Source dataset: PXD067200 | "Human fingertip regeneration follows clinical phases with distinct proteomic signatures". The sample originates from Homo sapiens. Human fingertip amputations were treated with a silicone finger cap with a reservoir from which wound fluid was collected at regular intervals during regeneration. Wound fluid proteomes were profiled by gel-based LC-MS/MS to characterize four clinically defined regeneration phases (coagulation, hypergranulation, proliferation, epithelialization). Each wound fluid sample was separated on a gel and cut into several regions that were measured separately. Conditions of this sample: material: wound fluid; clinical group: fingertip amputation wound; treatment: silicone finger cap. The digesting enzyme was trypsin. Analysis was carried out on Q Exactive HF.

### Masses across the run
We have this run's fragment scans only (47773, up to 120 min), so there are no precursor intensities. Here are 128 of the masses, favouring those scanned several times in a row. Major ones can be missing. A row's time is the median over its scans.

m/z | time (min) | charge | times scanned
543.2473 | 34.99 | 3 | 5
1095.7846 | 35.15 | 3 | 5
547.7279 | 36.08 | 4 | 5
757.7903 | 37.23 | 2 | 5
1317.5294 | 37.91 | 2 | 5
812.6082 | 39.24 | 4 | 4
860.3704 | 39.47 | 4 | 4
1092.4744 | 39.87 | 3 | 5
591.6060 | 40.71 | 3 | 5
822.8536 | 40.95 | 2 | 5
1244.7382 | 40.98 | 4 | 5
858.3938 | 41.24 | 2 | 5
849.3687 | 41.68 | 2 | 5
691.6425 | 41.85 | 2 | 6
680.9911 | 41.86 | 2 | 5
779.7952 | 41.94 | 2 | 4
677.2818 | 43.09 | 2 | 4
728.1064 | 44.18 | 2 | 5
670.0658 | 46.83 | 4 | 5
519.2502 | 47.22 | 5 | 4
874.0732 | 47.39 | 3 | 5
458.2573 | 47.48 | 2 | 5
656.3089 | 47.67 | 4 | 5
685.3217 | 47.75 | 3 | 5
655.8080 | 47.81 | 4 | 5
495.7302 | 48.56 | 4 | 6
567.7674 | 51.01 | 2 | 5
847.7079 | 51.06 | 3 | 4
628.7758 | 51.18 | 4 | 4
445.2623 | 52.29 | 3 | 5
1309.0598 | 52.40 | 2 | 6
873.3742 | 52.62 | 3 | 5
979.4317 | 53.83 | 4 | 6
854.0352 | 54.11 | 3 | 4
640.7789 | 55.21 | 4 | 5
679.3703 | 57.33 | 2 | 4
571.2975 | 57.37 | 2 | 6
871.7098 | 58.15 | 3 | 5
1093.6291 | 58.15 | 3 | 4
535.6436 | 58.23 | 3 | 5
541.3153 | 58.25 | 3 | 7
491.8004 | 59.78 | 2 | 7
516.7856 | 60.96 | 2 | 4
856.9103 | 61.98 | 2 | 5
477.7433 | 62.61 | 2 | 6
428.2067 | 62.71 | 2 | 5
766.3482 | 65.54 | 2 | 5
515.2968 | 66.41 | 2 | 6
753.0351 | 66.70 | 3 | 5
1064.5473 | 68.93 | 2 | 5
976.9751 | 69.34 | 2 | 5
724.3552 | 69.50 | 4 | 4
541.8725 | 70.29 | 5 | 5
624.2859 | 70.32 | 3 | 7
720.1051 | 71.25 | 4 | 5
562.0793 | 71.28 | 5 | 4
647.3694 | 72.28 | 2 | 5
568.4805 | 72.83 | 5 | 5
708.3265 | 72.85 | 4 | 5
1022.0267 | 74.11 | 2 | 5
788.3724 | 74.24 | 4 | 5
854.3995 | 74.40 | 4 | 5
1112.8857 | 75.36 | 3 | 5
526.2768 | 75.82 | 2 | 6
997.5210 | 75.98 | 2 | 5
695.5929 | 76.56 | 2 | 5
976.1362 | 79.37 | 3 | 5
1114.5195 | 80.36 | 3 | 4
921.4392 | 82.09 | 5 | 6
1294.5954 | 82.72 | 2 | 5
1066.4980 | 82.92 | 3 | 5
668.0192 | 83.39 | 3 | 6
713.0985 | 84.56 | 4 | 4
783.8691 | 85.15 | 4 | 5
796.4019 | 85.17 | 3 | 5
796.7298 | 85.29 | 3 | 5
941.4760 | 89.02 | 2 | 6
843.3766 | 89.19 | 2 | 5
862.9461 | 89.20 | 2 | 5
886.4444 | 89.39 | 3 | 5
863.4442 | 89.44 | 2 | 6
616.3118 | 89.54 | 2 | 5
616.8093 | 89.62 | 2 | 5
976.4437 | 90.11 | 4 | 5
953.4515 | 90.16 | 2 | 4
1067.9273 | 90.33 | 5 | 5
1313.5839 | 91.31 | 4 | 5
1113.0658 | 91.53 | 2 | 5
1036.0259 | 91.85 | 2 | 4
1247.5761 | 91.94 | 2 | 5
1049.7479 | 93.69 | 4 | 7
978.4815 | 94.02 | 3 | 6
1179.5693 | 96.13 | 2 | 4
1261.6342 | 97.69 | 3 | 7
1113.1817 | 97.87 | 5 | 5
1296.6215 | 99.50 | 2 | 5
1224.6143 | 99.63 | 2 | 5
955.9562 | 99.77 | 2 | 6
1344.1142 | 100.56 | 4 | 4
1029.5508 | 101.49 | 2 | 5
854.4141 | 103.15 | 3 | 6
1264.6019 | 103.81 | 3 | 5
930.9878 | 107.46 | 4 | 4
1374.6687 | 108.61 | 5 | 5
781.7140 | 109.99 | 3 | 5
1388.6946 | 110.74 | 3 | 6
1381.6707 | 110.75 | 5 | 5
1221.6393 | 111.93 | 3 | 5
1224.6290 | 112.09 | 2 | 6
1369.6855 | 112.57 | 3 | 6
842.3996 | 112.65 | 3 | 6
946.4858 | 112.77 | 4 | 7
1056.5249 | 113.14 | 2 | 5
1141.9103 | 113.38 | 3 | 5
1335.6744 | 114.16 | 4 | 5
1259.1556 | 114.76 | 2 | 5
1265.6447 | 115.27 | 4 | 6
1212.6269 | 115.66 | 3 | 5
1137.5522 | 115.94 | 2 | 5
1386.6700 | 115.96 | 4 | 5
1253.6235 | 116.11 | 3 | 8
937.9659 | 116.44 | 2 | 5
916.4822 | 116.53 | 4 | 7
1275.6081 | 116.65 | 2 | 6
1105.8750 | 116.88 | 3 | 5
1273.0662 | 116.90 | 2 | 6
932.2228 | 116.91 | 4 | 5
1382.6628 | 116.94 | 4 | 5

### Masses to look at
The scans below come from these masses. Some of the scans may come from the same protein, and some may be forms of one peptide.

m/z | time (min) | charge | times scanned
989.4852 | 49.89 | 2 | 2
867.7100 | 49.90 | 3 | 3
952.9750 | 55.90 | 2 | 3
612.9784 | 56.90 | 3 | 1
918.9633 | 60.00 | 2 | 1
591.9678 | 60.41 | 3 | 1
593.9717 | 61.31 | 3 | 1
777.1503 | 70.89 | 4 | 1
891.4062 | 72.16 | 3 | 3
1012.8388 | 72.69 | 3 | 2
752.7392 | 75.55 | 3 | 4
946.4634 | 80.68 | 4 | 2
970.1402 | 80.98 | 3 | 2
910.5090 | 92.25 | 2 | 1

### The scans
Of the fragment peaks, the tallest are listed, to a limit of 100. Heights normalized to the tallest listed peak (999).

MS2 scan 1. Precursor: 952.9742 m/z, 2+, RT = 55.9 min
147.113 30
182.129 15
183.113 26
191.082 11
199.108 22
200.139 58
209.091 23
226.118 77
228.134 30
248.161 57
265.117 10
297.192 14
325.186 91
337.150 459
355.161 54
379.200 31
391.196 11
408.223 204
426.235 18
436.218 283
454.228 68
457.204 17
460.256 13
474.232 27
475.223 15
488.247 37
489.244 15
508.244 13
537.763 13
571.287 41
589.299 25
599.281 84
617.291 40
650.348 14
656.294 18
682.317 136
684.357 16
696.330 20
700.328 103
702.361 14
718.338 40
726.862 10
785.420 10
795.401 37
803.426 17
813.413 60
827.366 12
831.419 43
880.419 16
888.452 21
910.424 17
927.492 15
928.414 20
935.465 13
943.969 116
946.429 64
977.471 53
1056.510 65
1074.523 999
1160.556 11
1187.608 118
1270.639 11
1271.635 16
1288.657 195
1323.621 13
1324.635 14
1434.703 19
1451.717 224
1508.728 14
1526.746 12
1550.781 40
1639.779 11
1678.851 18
Peaks accounted for: [(147.113, "y1"), (248.161, "y2"), (379.200, "y3"), (508.244, "y4"), (880.419, "y7"), (977.471, "y8"), (489.244, "y8++"), (1074.523, "y9"), (537.763, "y9++"), (1187.608, "y10"), (1288.657, "y11"), (1451.717, "y12"), (1550.781, "y13"), (1678.851, "y14"), (888.452, "y15++"), (355.161, "b3"), (454.228, "b4"), (617.291, "b5"), (718.338, "b6"), (831.419, "b7"), (1526.746, "b13"), (1056.510, "y9-H2O"), (1270.639, "y11-H2O"), (1271.635, "y11-NH3"), (1434.703, "y12-NH3"), (209.091, "b2-H2O"), (337.150, "b3-H2O"), (436.218, "b4-H2O"), (599.281, "b5-H2O"), (700.328, "b6-H2O"), (813.413, "b7-H2O"), (1508.728, "b13-H2O"), (1639.779, "b14-H2O"), (199.108, "a2"), (426.235, "a4"), (589.299, "a5"), (803.426, "a7"), (943.969, "precursor-H2O++"), (200.139, "int. QV-CO"), (226.118, "int. PQ"), (228.134, "int. QV"), (265.117, "int. YT"), (325.186, "int. PQV"), (391.196, "int. QVY"), (488.247, "int. PQVY"), (696.330, "int. PPSREE")]
Call: EPQVYTLPPSREEMTK (99%)

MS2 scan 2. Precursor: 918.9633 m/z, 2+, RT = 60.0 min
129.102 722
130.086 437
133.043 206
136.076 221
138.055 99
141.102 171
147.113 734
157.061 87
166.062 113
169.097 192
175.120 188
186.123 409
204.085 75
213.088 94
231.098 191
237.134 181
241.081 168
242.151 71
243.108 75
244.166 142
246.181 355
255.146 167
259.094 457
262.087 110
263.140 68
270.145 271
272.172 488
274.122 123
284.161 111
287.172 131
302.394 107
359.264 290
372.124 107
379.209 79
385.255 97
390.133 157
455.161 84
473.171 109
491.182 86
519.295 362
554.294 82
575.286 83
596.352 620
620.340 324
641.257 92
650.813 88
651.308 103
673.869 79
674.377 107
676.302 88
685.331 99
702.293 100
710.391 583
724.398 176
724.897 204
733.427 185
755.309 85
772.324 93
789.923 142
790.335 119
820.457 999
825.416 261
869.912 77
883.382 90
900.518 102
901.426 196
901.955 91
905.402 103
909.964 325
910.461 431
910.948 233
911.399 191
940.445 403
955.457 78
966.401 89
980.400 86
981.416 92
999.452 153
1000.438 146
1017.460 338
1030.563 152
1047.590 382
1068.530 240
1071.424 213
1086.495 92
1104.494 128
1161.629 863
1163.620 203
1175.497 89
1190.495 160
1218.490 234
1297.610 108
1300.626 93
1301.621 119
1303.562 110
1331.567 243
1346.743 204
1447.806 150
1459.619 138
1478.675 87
Peaks accounted for: [(147.113, "y1"), (246.181, "y2"), (359.264, "y3"), (519.295, "y4"), (620.340, "y5"), (733.427, "y6"), (820.457, "y7"), (1047.590, "y9"), (1161.629, "y10"), (1346.743, "y11"), (673.869, "y11++"), (1447.806, "y12"), (724.398, "y12++"), (789.923, "y13++"), (259.094, "b2"), (390.133, "b3"), (491.182, "b4"), (676.302, "b5"), (790.335, "b6"), (1017.460, "b8"), (1104.494, "b9"), (1478.675, "b12"), (129.102, "y1-H2O"), (130.086, "y1-NH3"), (1030.563, "y9-NH3"), (241.081, "b2-H2O"), (372.124, "b3-H2O"), (473.171, "b4-H2O"), (772.324, "b6-H2O"), (999.452, "b8-H2O"), (1000.438, "b8-NH3"), (1086.495, "b9-H2O"), (1300.626, "b11-H2O"), (1301.621, "b11-NH3"), (650.813, "b11-H2O++"), (651.308, "b11-NH3++"), (231.098, "a2"), (909.964, "precursor-H2O++"), (910.461, "precursor-NH3++"), (243.108, "int. NQ"), (262.087, "int. TC[Carbamidomethyl]"), (274.122, "int. C[Carbamidomethyl]L"), (287.172, "int. TK[Carbamidomethyl]"), (133.043, "imm. C(cam)"), (724.897, "y12++ isotope")]
Call: EEMTK[Carbamidomethyl]NQVSLTC[Carbamidomethyl]LVK (90%)

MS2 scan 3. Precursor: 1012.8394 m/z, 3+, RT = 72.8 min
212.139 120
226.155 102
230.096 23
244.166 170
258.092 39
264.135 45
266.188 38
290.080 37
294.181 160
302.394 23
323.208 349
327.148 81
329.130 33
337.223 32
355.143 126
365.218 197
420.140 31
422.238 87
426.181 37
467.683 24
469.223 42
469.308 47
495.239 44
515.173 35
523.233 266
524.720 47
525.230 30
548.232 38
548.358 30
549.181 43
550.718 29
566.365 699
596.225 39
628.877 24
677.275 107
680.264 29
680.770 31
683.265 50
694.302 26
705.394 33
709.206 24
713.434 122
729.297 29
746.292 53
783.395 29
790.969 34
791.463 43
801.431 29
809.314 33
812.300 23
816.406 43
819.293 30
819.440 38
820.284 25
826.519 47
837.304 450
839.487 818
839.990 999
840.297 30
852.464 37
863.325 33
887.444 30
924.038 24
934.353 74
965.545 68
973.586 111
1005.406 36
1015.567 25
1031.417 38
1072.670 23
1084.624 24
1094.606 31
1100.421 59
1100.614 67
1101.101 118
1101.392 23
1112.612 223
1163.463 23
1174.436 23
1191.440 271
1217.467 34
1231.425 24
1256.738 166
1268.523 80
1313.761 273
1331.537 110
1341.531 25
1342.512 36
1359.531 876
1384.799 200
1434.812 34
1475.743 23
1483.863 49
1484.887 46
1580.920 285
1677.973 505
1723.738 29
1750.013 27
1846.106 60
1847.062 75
Peaks accounted for: [(244.166, "y2"), (469.308, "y4"), (566.365, "y5"), (713.434, "y6"), (826.519, "y7"), (973.586, "y8"), (1256.738, "y11"), (628.877, "y11++"), (1313.761, "y12"), (1384.799, "y13"), (1483.863, "y14"), (1580.920, "y15"), (790.969, "y15++"), (1677.973, "y16"), (839.487, "y16++"), (1100.614, "y21++"), (548.232, "b4"), (677.275, "b5"), (837.304, "b6"), (934.353, "b7"), (467.683, "b7++"), (1031.417, "b8"), (1191.440, "b9"), (596.225, "b9++"), (1359.531, "b11"), (680.264, "b11++"), (1723.738, "b15"), (226.155, "y2-H2O"), (819.293, "b6-H2O"), (820.284, "b6-NH3"), (1341.531, "b11-H2O"), (1342.512, "b11-NH3"), (809.314, "a6"), (1331.537, "a11"), (230.096, "int. C[Carbamidomethyl]P-CO"), (258.092, "int. C[Carbamidomethyl]P"), (290.080, "int. EC[Carbamidomethyl]"), (294.181, "int. PPV"), (323.208, "int. PPK"), (329.130, "int. C[Carbamidomethyl]PA"), (355.143, "int. C[Carbamidomethyl]PP"), (365.218, "int. APPV"), (420.140, "int. C[Carbamidomethyl]C[Carbamidomethyl]V"), (422.238, "int. PPVAG"), (426.181, "int. PC[Carbamidomethyl]PA"), (515.173, "int. C[Carbamidomethyl]PPC[Carbamidomethyl]"), (523.233, "int. PPC[Carbamidomethyl]PA"), (549.181, "int. C[Carbamidomethyl]C[Carbamidomethyl]VE"), (680.770, "b11++ isotope"), (839.990, "y16++ isotope")]
Call: KC[Carbamidomethyl]C[Carbamidomethyl]VEC[Carbamidomethyl]PPC[Carbamidomethyl]PAPPVAGPSVFLFPPKPK (99%)

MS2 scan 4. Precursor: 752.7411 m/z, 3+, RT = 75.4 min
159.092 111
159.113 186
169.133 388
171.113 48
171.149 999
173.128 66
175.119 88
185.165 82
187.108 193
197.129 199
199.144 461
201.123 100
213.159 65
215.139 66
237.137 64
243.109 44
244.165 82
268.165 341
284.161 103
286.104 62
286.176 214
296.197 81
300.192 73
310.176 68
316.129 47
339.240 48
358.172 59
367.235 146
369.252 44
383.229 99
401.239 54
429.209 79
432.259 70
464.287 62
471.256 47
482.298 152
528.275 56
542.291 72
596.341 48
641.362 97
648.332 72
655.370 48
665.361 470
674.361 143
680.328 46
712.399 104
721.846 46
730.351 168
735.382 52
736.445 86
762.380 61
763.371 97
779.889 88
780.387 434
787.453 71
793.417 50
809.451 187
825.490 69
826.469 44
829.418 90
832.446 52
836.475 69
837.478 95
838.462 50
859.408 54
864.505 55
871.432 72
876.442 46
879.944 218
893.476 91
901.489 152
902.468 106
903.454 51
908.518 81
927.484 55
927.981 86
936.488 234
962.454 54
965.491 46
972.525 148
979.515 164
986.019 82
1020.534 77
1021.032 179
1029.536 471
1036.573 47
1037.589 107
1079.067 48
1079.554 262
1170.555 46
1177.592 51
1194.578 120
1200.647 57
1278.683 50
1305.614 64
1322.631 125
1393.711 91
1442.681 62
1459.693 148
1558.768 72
Peaks accounted for: [(310.176, "y2"), (780.387, "y6"), (893.476, "y7"), (1079.554, "y8"), (1194.578, "y9"), (1322.631, "y10"), (1459.693, "y11"), (730.351, "y11++"), (1558.768, "y12"), (779.889, "y12++"), (829.418, "y13++"), (879.944, "y14++"), (936.488, "y15++"), (986.019, "y16++"), (1029.536, "y17++"), (1079.067, "y18++"), (199.144, "b2"), (286.176, "b3"), (648.332, "y5-H2O"), (762.380, "y6-H2O"), (763.371, "y6-NH3"), (876.442, "y7-NH3"), (1305.614, "y10-NH3"), (1442.681, "y11-NH3"), (721.846, "y11-NH3++"), (871.432, "y14-NH3++"), (927.484, "y15-H2O++"), (927.981, "y15-NH3++"), (1020.534, "y17-H2O++"), (1021.032, "y17-NH3++"), (268.165, "b3-H2O"), (367.235, "b4-H2O"), (171.149, "a2"), (159.113, "int. VS-CO"), (173.128, "int. TV-CO"), (185.165, "int. VL-CO"), (187.108, "int. VS"), (197.129, "int. LT-H2O"), (201.123, "int. TV"), (213.159, "int. VL"), (215.139, "int. LT"), (237.137, "int. VH"), (300.192, "int. SVL"), (401.239, "int. SVLT"), (159.092, "imm. W")]
Call: VVSVLTVVHQDWLNGK[Acetyl]EYK (80%); VVSVLTVVHQDWLNGKEYK[Acetyl] (5%)
Too few site-determining ions to place the modification firmly.

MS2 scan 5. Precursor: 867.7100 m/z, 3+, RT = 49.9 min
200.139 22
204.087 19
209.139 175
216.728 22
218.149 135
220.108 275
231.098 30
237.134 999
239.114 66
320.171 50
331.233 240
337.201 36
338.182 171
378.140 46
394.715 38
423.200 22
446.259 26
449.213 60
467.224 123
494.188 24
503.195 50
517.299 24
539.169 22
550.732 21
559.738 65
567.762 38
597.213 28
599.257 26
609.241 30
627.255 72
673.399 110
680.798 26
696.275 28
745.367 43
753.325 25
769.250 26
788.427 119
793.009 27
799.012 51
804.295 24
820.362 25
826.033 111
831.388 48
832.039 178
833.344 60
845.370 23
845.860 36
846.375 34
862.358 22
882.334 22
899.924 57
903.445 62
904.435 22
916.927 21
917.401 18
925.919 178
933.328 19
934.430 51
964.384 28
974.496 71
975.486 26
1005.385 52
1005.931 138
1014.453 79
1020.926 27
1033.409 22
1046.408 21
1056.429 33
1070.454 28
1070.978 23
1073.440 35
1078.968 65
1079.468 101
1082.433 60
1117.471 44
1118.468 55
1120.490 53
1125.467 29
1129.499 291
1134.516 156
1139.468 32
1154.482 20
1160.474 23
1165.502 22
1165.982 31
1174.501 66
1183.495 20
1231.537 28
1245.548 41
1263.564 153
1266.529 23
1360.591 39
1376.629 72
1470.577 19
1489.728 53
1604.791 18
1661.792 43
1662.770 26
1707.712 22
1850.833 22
Peaks accounted for: no ion series assigned
Call: no confident match

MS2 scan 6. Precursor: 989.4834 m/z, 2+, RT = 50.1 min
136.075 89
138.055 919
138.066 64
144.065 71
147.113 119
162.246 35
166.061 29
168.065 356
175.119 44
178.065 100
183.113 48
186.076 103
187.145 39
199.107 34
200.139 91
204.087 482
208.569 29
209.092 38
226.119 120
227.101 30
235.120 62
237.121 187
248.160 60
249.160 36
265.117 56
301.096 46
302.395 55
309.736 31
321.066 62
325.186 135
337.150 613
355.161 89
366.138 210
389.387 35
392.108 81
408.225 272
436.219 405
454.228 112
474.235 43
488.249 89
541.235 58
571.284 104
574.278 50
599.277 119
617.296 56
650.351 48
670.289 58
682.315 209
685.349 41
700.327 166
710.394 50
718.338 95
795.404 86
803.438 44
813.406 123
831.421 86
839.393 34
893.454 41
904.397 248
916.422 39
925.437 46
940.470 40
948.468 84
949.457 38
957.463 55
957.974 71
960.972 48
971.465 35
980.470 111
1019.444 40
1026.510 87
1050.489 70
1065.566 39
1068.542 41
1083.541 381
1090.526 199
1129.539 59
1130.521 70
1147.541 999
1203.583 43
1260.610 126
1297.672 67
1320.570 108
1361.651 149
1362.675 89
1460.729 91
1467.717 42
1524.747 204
Peaks accounted for: [(147.113, "y1"), (248.160, "y2"), (1050.489, "y8"), (1147.541, "y9"), (574.278, "y9++"), (1260.610, "y10"), (1361.651, "y11"), (1524.747, "y12"), (227.101, "b2"), (355.161, "b3"), (454.228, "b4"), (617.296, "b5"), (718.338, "b6"), (831.421, "b7"), (916.422, "b15++"), (1083.541, "y9-CH4SO"), (1129.539, "y9-H2O"), (1130.521, "y9-NH3"), (1297.672, "y11-CH4SO"), (1460.729, "y12-CH4SO"), (209.092, "b2-H2O"), (337.150, "b3-H2O"), (436.219, "b4-H2O"), (599.277, "b5-H2O"), (700.327, "b6-H2O"), (813.406, "b7-H2O"), (199.107, "a2"), (980.470, "precursor-H2O++"), (325.186, "int. PQV"), (488.249, "int. PQVY"), (136.075, "imm. Y")]
Call: EPQVYTLPPSRE[Carbamidomethyl]EM[Oxidation]TK (35%); EPQVYTLPPSREE[Carbamidomethyl]M[Oxidation]TK (35%)
Too few site-determining ions to place the modification firmly.

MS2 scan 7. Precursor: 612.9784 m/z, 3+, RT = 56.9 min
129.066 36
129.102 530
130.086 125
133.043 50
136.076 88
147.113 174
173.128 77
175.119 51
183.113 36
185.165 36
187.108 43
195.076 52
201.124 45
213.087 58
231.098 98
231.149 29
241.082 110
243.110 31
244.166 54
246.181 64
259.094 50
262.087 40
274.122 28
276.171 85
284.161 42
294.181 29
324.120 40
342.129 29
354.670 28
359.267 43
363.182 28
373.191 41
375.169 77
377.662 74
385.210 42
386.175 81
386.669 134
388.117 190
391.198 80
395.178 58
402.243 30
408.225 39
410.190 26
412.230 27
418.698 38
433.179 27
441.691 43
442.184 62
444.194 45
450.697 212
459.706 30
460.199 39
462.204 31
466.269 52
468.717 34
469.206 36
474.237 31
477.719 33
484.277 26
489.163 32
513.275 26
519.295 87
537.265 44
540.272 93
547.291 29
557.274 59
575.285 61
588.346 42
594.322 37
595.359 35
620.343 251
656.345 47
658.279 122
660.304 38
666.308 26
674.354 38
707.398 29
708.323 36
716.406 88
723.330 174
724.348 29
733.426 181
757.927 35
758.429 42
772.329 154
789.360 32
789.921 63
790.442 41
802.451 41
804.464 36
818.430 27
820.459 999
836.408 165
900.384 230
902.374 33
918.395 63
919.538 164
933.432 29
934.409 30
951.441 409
Same neutral mass as scan 2, in a different charge state, but 3 min earlier. Recurring here: that scan's y1, y2, y3, y4, y5, y6, y7 and y13++.
Peaks accounted for: [(147.113, "y1"), (246.181, "y2"), (359.267, "y3"), (519.295, "y4"), (620.343, "y5"), (733.426, "y6"), (820.459, "y7"), (919.538, "y8"), (789.921, "y13++"), (259.094, "b2"), (918.395, "b7"), (459.706, "b7++"), (129.102, "y1-H2O"), (130.086, "y1-NH3"), (716.406, "y6-NH3"), (802.451, "y7-H2O"), (241.082, "b2-H2O"), (658.279, "b5-H2O"), (772.329, "b6-H2O"), (386.669, "b6-H2O++"), (900.384, "b7-H2O"), (450.697, "b7-H2O++"), (231.098, "a2"), (173.128, "int. SL-CO"), (183.113, "int. SL-H2O"), (187.108, "int. VS"), (201.124, "int. SL"), (243.110, "int. NQ"), (262.087, "int. TC[Carbamidomethyl]"), (274.122, "int. C[Carbamidomethyl]L"), (373.191, "int. C[Carbamidomethyl]LV"), (375.169, "int. LTC[Carbamidomethyl]"), (462.204, "int. SLTC[Carbamidomethyl]"), (474.237, "int. TC[Carbamidomethyl]LV"), (133.043, "imm. C(cam)")]
Call: EEMTK[Carbamidomethyl]NQVSLTC[Carbamidomethyl]LVK (60%); EEM[Carbamidomethyl]TKNQVSLTC[Carbamidomethyl]LVK (10%)
Too few site-determining ions to place the modification firmly.

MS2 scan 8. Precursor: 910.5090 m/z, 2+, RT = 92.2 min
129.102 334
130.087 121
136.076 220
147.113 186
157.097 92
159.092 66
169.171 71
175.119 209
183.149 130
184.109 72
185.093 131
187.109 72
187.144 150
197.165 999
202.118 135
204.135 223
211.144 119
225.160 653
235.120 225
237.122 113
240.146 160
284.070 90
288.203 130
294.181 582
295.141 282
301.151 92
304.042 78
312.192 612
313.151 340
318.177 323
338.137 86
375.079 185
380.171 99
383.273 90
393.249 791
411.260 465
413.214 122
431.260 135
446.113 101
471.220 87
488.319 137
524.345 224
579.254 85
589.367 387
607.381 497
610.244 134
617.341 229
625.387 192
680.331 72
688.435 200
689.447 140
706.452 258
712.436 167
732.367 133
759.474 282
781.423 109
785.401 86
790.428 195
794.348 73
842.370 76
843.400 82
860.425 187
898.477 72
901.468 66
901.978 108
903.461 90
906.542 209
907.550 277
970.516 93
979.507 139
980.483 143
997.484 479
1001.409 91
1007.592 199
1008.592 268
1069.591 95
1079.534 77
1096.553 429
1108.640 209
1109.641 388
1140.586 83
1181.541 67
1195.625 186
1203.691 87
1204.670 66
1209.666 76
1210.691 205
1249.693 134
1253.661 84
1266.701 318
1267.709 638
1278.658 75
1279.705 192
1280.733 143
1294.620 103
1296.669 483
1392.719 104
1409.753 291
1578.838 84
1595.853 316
Peaks accounted for: [(147.113, "y1"), (204.135, "y2"), (318.177, "y3"), (431.260, "y4"), (617.341, "y5"), (732.367, "y6"), (860.425, "y7"), (997.484, "y8"), (1096.553, "y9"), (1195.625, "y10"), (1296.669, "y11"), (1409.753, "y12"), (1595.853, "y14"), (225.160, "b2"), (312.192, "b3"), (411.260, "b4"), (524.345, "b5"), (625.387, "b6"), (129.102, "y1-H2O"), (130.087, "y1-NH3"), (187.109, "y2-NH3"), (301.151, "y3-NH3"), (843.400, "y7-NH3"), (1079.534, "y9-NH3"), (1278.658, "y11-H2O"), (1392.719, "y12-NH3"), (1578.838, "y14-NH3"), (294.181, "b3-H2O"), (393.249, "b4-H2O"), (607.381, "b6-H2O"), (706.452, "b7-H2O"), (197.165, "a2"), (159.092, "imm. W")]
Call: [Delta:H(2)C(2)]-VVSVLTVVHQDWLNGK (90%)

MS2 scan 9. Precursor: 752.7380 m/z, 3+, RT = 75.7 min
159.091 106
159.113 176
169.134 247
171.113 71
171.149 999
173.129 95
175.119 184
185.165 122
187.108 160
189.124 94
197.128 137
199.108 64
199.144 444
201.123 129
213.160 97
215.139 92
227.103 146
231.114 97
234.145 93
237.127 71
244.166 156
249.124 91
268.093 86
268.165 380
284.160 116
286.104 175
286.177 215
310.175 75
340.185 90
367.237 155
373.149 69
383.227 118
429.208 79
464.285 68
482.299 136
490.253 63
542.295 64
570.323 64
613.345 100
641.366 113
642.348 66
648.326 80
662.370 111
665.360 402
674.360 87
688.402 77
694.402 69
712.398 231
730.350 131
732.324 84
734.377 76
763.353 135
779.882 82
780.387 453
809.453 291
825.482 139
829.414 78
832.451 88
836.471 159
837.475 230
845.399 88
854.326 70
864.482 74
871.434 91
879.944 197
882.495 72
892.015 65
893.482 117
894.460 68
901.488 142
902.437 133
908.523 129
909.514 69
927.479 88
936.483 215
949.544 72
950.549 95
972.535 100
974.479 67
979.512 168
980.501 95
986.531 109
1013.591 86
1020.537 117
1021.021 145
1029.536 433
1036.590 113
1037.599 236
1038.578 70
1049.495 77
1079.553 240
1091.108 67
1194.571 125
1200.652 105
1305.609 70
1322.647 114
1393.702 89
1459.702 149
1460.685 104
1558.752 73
Peaks accounted for: [(310.175, "y2"), (780.387, "y6"), (893.482, "y7"), (1079.553, "y8"), (1194.571, "y9"), (1322.647, "y10"), (1459.702, "y11"), (730.350, "y11++"), (1558.752, "y12"), (779.882, "y12++"), (829.414, "y13++"), (879.944, "y14++"), (936.483, "y15++"), (1029.536, "y17++"), (199.144, "b2"), (286.177, "b3"), (909.514, "b16++"), (648.326, "y5-H2O"), (763.353, "y6-NH3"), (1305.609, "y10-NH3"), (871.434, "y14-NH3++"), (927.479, "y15-H2O++"), (1020.537, "y17-H2O++"), (1021.021, "y17-NH3++"), (268.165, "b3-H2O"), (367.237, "b4-H2O"), (171.149, "a2"), (159.113, "int. VS-CO"), (173.129, "int. TV-CO"), (185.165, "int. VL-CO"), (187.108, "int. VS"), (197.128, "int. LT-H2O"), (201.123, "int. TV"), (213.160, "int. VL"), (215.139, "int. LT"), (159.091, "imm. W")]
Call: VVSVLTVVHQDWLNGK[Acetyl]EYK (60%); VVSVLTVVHQDWLNGKEYK[Acetyl] (25%)
Too few site-determining ions to place the modification firmly.

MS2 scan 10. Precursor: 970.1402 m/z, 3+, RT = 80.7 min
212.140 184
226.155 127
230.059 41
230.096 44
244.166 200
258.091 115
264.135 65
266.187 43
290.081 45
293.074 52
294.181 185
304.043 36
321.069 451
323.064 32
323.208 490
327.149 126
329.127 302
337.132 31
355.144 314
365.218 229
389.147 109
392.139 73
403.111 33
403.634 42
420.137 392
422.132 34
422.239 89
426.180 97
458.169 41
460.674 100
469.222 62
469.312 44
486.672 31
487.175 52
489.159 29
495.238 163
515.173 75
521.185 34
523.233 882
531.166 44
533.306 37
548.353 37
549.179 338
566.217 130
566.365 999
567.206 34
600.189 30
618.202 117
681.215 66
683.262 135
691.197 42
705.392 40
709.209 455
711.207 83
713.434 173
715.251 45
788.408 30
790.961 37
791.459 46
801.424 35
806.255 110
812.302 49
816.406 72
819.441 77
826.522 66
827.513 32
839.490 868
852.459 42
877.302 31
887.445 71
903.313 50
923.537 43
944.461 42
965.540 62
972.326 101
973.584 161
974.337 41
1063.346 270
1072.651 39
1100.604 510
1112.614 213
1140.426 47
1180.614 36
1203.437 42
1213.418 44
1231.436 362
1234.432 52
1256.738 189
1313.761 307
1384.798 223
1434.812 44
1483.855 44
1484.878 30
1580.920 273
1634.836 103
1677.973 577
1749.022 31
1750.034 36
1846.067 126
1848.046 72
Relative to scan 3, the neutral mass is about 128.10 Da lighter. The peaks in common include that scan's y12, y13, y14, y15, y15++, y16, y16++ and y21++. Shifted by that mass: that scan's b4 to 420.137 (b3 here), b5 to 549.179 (b4 here), b6 to 709.209 (b5 here), b7 to 806.255 (b6 here), b8 to 903.313 (b7 here).
Peaks accounted for: [(244.166, "y2"), (469.312, "y4"), (566.365, "y5"), (713.434, "y6"), (826.522, "y7"), (973.584, "y8"), (1072.651, "y9"), (1256.738, "y11"), (1313.761, "y12"), (1384.798, "y13"), (1483.855, "y14"), (1580.920, "y15"), (790.961, "y15++"), (1677.973, "y16"), (839.490, "y16++"), (1749.022, "y17"), (1846.067, "y18"), (923.537, "y18++"), (1100.604, "y21++"), (1180.614, "y22++"), (321.069, "b2"), (420.137, "b3"), (549.179, "b4"), (709.209, "b5"), (806.255, "b6"), (903.313, "b7"), (1063.346, "b8"), (1231.436, "b10"), (226.155, "y2-H2O"), (531.166, "b4-H2O"), (691.197, "b5-H2O"), (1213.418, "b10-H2O"), (293.074, "a2"), (392.139, "a3"), (521.185, "a4"), (681.215, "a5"), (1203.437, "a10"), (230.096, "int. C[Carbamidomethyl]P-CO"), (258.091, "int. C[Carbamidomethyl]P"), (290.081, "int. EC[Carbamidomethyl]"), (294.181, "int. PPV"), (323.208, "int. PPK"), (329.127, "int. C[Carbamidomethyl]PA"), (355.144, "int. C[Carbamidomethyl]PP"), (365.218, "int. APPV"), (389.147, "int. C[Carbamidomethyl]VE"), (422.239, "int. PPVAG"), (426.180, "int. PC[Carbamidomethyl]PA"), (515.173, "int. C[Carbamidomethyl]PPC[Carbamidomethyl]"), (523.233, "int. PPC[Carbamidomethyl]PA"), (533.306, "int. PAPPVA"), (791.459, "y15++ isotope"), (1750.034, "y17 isotope")]
Call: C[Carbamidomethyl]C[Carbamidomethyl]VEC[Carbamidomethyl]PPC[Carbamidomethyl]PAPPVAGPSVFLFPPKPK (99%)

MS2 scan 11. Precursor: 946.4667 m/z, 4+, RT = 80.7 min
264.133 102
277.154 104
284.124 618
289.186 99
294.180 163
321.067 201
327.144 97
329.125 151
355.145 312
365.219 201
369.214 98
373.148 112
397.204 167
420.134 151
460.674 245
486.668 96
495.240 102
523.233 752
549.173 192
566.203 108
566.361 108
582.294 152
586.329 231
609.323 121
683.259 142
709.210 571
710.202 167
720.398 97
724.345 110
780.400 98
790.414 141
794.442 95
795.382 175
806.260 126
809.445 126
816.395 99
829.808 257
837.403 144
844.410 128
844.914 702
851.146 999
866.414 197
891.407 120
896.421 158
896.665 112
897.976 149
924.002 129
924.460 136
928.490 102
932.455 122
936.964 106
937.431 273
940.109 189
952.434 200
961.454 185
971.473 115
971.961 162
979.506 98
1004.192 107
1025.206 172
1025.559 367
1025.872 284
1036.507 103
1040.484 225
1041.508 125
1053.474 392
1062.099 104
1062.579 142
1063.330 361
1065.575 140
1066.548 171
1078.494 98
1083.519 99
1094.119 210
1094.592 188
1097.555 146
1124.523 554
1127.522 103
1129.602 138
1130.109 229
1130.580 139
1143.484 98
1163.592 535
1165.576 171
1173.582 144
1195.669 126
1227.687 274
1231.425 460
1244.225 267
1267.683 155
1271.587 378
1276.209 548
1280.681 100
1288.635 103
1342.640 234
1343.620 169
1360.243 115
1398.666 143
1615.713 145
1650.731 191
Peaks accounted for: [(979.506, "y8"), (794.442, "y13++"), (1094.592, "y19++"), (1130.109, "y20++"), (1025.559, "y28+++"), (321.067, "b2"), (420.134, "b3"), (549.173, "b4"), (709.210, "b5"), (806.260, "b6"), (1063.330, "b8"), (1231.425, "b10"), (1267.683, "y23-H2O++")]
Call: C[Carbamidomethyl]C[Carbamidomethyl]VEC[Carbamidomethyl]PPC[Carbamidomethyl]PAPPVAGPSVFLFPPK[Acetyl]PKDTLM[Oxidation]ISR (25%)

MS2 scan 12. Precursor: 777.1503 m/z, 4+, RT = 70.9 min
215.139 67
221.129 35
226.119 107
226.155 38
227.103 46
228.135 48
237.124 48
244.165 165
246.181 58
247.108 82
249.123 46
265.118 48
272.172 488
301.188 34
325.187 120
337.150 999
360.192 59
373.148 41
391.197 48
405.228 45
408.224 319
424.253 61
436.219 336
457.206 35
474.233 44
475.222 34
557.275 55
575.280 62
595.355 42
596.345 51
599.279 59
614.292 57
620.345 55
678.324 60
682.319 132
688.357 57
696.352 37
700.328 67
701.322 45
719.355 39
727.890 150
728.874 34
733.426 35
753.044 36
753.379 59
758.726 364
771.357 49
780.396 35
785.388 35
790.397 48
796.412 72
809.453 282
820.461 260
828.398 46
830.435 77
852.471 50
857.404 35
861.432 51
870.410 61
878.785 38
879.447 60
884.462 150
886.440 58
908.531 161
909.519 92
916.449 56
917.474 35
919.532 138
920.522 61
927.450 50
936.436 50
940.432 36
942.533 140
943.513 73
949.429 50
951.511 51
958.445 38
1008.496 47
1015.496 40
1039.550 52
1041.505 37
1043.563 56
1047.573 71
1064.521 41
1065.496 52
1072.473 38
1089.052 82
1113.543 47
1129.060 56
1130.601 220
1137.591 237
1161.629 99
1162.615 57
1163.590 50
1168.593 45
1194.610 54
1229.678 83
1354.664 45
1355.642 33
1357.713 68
Peaks accounted for: [(246.181, "y2"), (620.345, "y5"), (733.426, "y6"), (820.461, "y7"), (919.532, "y8"), (1047.573, "y9"), (1161.629, "y10"), (1194.610, "y20++"), (830.435, "y21+++"), (227.103, "b2"), (916.449, "b23+++"), (1129.060, "y19-H2O++"), (1162.615, "y20-CH4SO++"), (337.150, "b3-H2O"), (436.219, "b4-H2O"), (599.279, "b5-H2O"), (700.328, "b6-H2O"), (701.322, "b6-NH3"), (1008.496, "b9-NH3"), (828.398, "b14-H2O++"), (325.187, "int. PQV"), (391.197, "int. QVY")]
Call: EPQVYTLPPSREEM[Oxidation]TK[Acetyl]NQVSLTC[Carbamidomethyl]LVK (35%)

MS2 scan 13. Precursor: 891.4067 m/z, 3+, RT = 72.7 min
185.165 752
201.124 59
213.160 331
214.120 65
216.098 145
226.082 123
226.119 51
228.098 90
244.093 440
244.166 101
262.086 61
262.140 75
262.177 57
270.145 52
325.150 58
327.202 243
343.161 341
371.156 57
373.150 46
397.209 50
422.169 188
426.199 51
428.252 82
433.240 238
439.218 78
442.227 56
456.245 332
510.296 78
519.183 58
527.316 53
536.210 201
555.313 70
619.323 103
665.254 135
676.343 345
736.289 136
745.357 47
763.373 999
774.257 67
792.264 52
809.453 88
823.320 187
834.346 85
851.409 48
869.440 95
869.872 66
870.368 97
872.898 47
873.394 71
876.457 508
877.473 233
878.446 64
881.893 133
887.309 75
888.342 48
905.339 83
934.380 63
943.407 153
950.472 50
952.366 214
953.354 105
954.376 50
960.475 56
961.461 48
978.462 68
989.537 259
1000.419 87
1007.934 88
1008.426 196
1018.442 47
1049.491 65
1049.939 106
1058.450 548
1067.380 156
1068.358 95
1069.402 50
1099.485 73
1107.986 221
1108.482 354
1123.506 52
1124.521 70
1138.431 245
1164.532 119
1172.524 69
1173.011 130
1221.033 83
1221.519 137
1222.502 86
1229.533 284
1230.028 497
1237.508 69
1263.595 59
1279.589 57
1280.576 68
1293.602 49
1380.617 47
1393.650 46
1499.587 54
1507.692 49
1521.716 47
Peaks accounted for: no ion series assigned
Call: unknown

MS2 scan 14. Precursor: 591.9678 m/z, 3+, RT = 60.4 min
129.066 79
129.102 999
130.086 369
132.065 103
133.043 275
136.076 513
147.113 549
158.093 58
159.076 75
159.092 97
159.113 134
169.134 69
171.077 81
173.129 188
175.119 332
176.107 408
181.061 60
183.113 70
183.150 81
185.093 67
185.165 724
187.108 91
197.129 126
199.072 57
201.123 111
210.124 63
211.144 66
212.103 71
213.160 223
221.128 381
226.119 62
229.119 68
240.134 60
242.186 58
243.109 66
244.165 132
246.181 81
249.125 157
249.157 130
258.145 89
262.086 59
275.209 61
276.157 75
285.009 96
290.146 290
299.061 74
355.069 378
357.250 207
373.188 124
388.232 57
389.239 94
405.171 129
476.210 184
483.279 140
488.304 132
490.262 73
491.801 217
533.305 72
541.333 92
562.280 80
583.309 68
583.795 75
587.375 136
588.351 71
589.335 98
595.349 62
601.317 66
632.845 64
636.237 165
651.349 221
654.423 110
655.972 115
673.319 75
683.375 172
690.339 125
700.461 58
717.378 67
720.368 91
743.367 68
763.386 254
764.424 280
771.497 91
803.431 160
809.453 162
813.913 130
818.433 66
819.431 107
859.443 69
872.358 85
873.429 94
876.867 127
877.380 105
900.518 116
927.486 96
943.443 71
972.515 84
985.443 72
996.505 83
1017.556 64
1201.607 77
Peaks accounted for: [(147.113, "y1"), (357.250, "y3"), (541.333, "y5"), (654.423, "y6"), (583.309, "y10++"), (632.845, "y11++"), (683.375, "y12++"), (763.386, "y13++"), (813.913, "y14++"), (249.125, "b2"), (129.102, "y1-H2O"), (130.086, "y1-NH3"), (242.186, "y2-H2O"), (221.128, "a2"), (133.043, "imm. C(cam)")]
Call: FTC[Carbamidomethyl]TVTH[Carbamidomethyl]TDLPSPLK (50%); FTC[Carbamidomethyl]TVTHTD[Carbamidomethyl]LPSPLK (20%)
Too few site-determining ions to place the modification firmly.

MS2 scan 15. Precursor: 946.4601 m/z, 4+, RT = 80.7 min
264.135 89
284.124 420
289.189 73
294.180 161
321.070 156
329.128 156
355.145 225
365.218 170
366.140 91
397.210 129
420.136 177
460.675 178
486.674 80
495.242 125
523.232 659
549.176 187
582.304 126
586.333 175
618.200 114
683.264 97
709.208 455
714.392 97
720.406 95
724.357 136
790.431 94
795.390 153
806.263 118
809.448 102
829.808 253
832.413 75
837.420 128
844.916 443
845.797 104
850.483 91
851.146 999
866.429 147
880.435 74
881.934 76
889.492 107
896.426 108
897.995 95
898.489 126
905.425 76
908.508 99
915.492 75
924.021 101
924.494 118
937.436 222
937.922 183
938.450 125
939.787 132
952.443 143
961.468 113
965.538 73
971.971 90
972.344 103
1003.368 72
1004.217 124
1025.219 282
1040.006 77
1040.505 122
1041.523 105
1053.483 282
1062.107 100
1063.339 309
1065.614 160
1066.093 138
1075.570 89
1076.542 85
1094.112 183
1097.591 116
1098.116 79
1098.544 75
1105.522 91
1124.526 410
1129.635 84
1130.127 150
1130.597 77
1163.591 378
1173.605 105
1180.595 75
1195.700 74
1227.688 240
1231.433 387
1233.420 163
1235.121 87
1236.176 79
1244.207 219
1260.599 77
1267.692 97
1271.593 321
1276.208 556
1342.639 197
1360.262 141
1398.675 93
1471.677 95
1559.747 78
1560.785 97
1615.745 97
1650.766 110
Peaks accounted for: [(720.406, "y6"), (924.494, "y15++"), (1066.093, "y18++"), (1130.127, "y20++"), (321.070, "b2"), (420.136, "b3"), (549.176, "b4"), (709.208, "b5"), (806.263, "b6"), (1063.339, "b8"), (1231.433, "b10"), (915.492, "y15-H2O++"), (965.538, "y16-NH3++"), (1267.692, "y23-H2O++")]
Call: C[Carbamidomethyl]C[Carbamidomethyl]VEC[Carbamidomethyl]PPC[Carbamidomethyl]PAPPVAGPSVFLFPPKPK[Carboxymethyl]DTLMISR (20%); C[Carbamidomethyl]C[Carbamidomethyl]VEC[Carbamidomethyl]PPC[Carbamidomethyl]PAPPVAGPSVFLFPPK[Carboxymethyl]PKDTLMISR (15%)
Too few site-determining ions to place the modification firmly.

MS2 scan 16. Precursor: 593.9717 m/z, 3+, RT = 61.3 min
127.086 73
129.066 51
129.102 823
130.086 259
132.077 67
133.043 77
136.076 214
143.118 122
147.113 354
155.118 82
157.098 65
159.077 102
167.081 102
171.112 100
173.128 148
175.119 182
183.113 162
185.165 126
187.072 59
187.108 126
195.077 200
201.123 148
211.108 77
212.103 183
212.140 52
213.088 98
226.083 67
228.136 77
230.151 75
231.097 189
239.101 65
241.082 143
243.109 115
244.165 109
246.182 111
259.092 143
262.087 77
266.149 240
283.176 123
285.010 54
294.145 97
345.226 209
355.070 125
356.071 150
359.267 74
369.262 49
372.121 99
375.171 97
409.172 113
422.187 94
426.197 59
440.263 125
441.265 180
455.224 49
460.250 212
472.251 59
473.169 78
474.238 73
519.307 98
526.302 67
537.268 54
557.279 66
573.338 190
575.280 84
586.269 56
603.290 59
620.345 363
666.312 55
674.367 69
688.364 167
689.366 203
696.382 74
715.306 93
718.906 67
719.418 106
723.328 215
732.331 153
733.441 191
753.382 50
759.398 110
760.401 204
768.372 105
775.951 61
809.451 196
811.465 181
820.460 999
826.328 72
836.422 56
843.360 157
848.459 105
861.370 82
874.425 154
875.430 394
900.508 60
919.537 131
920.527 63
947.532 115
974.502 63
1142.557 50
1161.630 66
Compared with scan 2, the neutral mass is about 57.02 Da lighter. Shared peaks include that scan's b2, y1, y2, y3, y5, y7 and y10.
Peaks accounted for: [(147.113, "y1"), (246.182, "y2"), (359.267, "y3"), (620.345, "y5"), (820.460, "y7"), (919.537, "y8"), (1161.630, "y10"), (259.092, "b2"), (861.370, "b7"), (129.102, "y1-H2O"), (130.086, "y1-NH3"), (241.082, "b2-H2O"), (372.121, "b3-H2O"), (473.169, "b4-H2O"), (715.306, "b6-H2O"), (843.360, "b7-H2O"), (422.187, "b7-H2O++"), (1142.557, "b10-H2O"), (231.097, "a2"), (375.171, "int. LTC[Carbamidomethyl]"), (472.251, "int. TKNQ"), (474.238, "int. TC[Carbamidomethyl]LV"), (133.043, "imm. C(cam)")]
Call: EEMTKNQVSLTC[Carbamidomethyl]LVK (99%)

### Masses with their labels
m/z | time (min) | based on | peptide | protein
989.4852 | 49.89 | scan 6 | EPQVYTLPPSRE[Carbamidomethyl]EM[Oxidation]TK (only a guess) | IGHG2 (or a close relative), if the peptide is right
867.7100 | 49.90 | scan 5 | unknown | -
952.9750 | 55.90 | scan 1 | EPQVYTLPPSREEMTK | IGHG2 (or a close relative)
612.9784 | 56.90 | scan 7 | EEMTK[Carbamidomethyl]NQVSLTC[Carbamidomethyl]LVK (uncertain) | IGHG2 (or a close relative), if the peptide is right
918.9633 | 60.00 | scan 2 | EEMTK[Carbamidomethyl]NQVSLTC[Carbamidomethyl]LVK | IGHG2 (or a close relative)
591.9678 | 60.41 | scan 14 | FTC[Carbamidomethyl]TVTH[Carbamidomethyl]TDLPSPLK (uncertain) | IGHM (or a close relative), if the peptide is right
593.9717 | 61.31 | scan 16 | EEMTKNQVSLTC[Carbamidomethyl]LVK | IGHG2 (or a close relative)
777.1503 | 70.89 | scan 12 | EPQVYTLPPSREEM[Oxidation]TK[Acetyl]NQVSLTC[Carbamidomethyl]LVK (only a guess) | IGHG2 (or a close relative), if the peptide is right
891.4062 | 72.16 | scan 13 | unknown | -
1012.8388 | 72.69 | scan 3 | KC[Carbamidomethyl]C[Carbamidomethyl]VEC[Carbamidomethyl]PPC[Carbamidomethyl]PAPPVAGPSVFLFPPKPK | IGHG2
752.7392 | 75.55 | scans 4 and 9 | VVSVLTVVHQDWLNGK[Acetyl]EYK (site uncertain) | IGHG2
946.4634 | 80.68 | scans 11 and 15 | C[Carbamidomethyl]C[Carbamidomethyl]VEC[Carbamidomethyl]PPC[Carbamidomethyl]PAPPVAGPSVFLFPPK[Acetyl]PKDTLM[Oxidation]ISR (only a guess) | IGHG2, if the peptide is right
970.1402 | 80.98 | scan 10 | C[Carbamidomethyl]C[Carbamidomethyl]VEC[Carbamidomethyl]PPC[Carbamidomethyl]PAPPVAGPSVFLFPPKPK | IGHG2
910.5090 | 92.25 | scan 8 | [Delta:H(2)C(2)]-VVSVLTVVHQDWLNGK | IGHG2

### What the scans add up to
- Scans 1, 2, 3, 4, 8, 9, 10 and 16: 6 peptides of Immunoglobulin heavy constant gamma 2 (IGHG2, P01859). These scans cover residues 101-127, 181-199 and 224-249 of its 395 residues. 2 of the peptides could also come from a close relative. Scans 6, 7, 11, 12 and 15 may belong here too.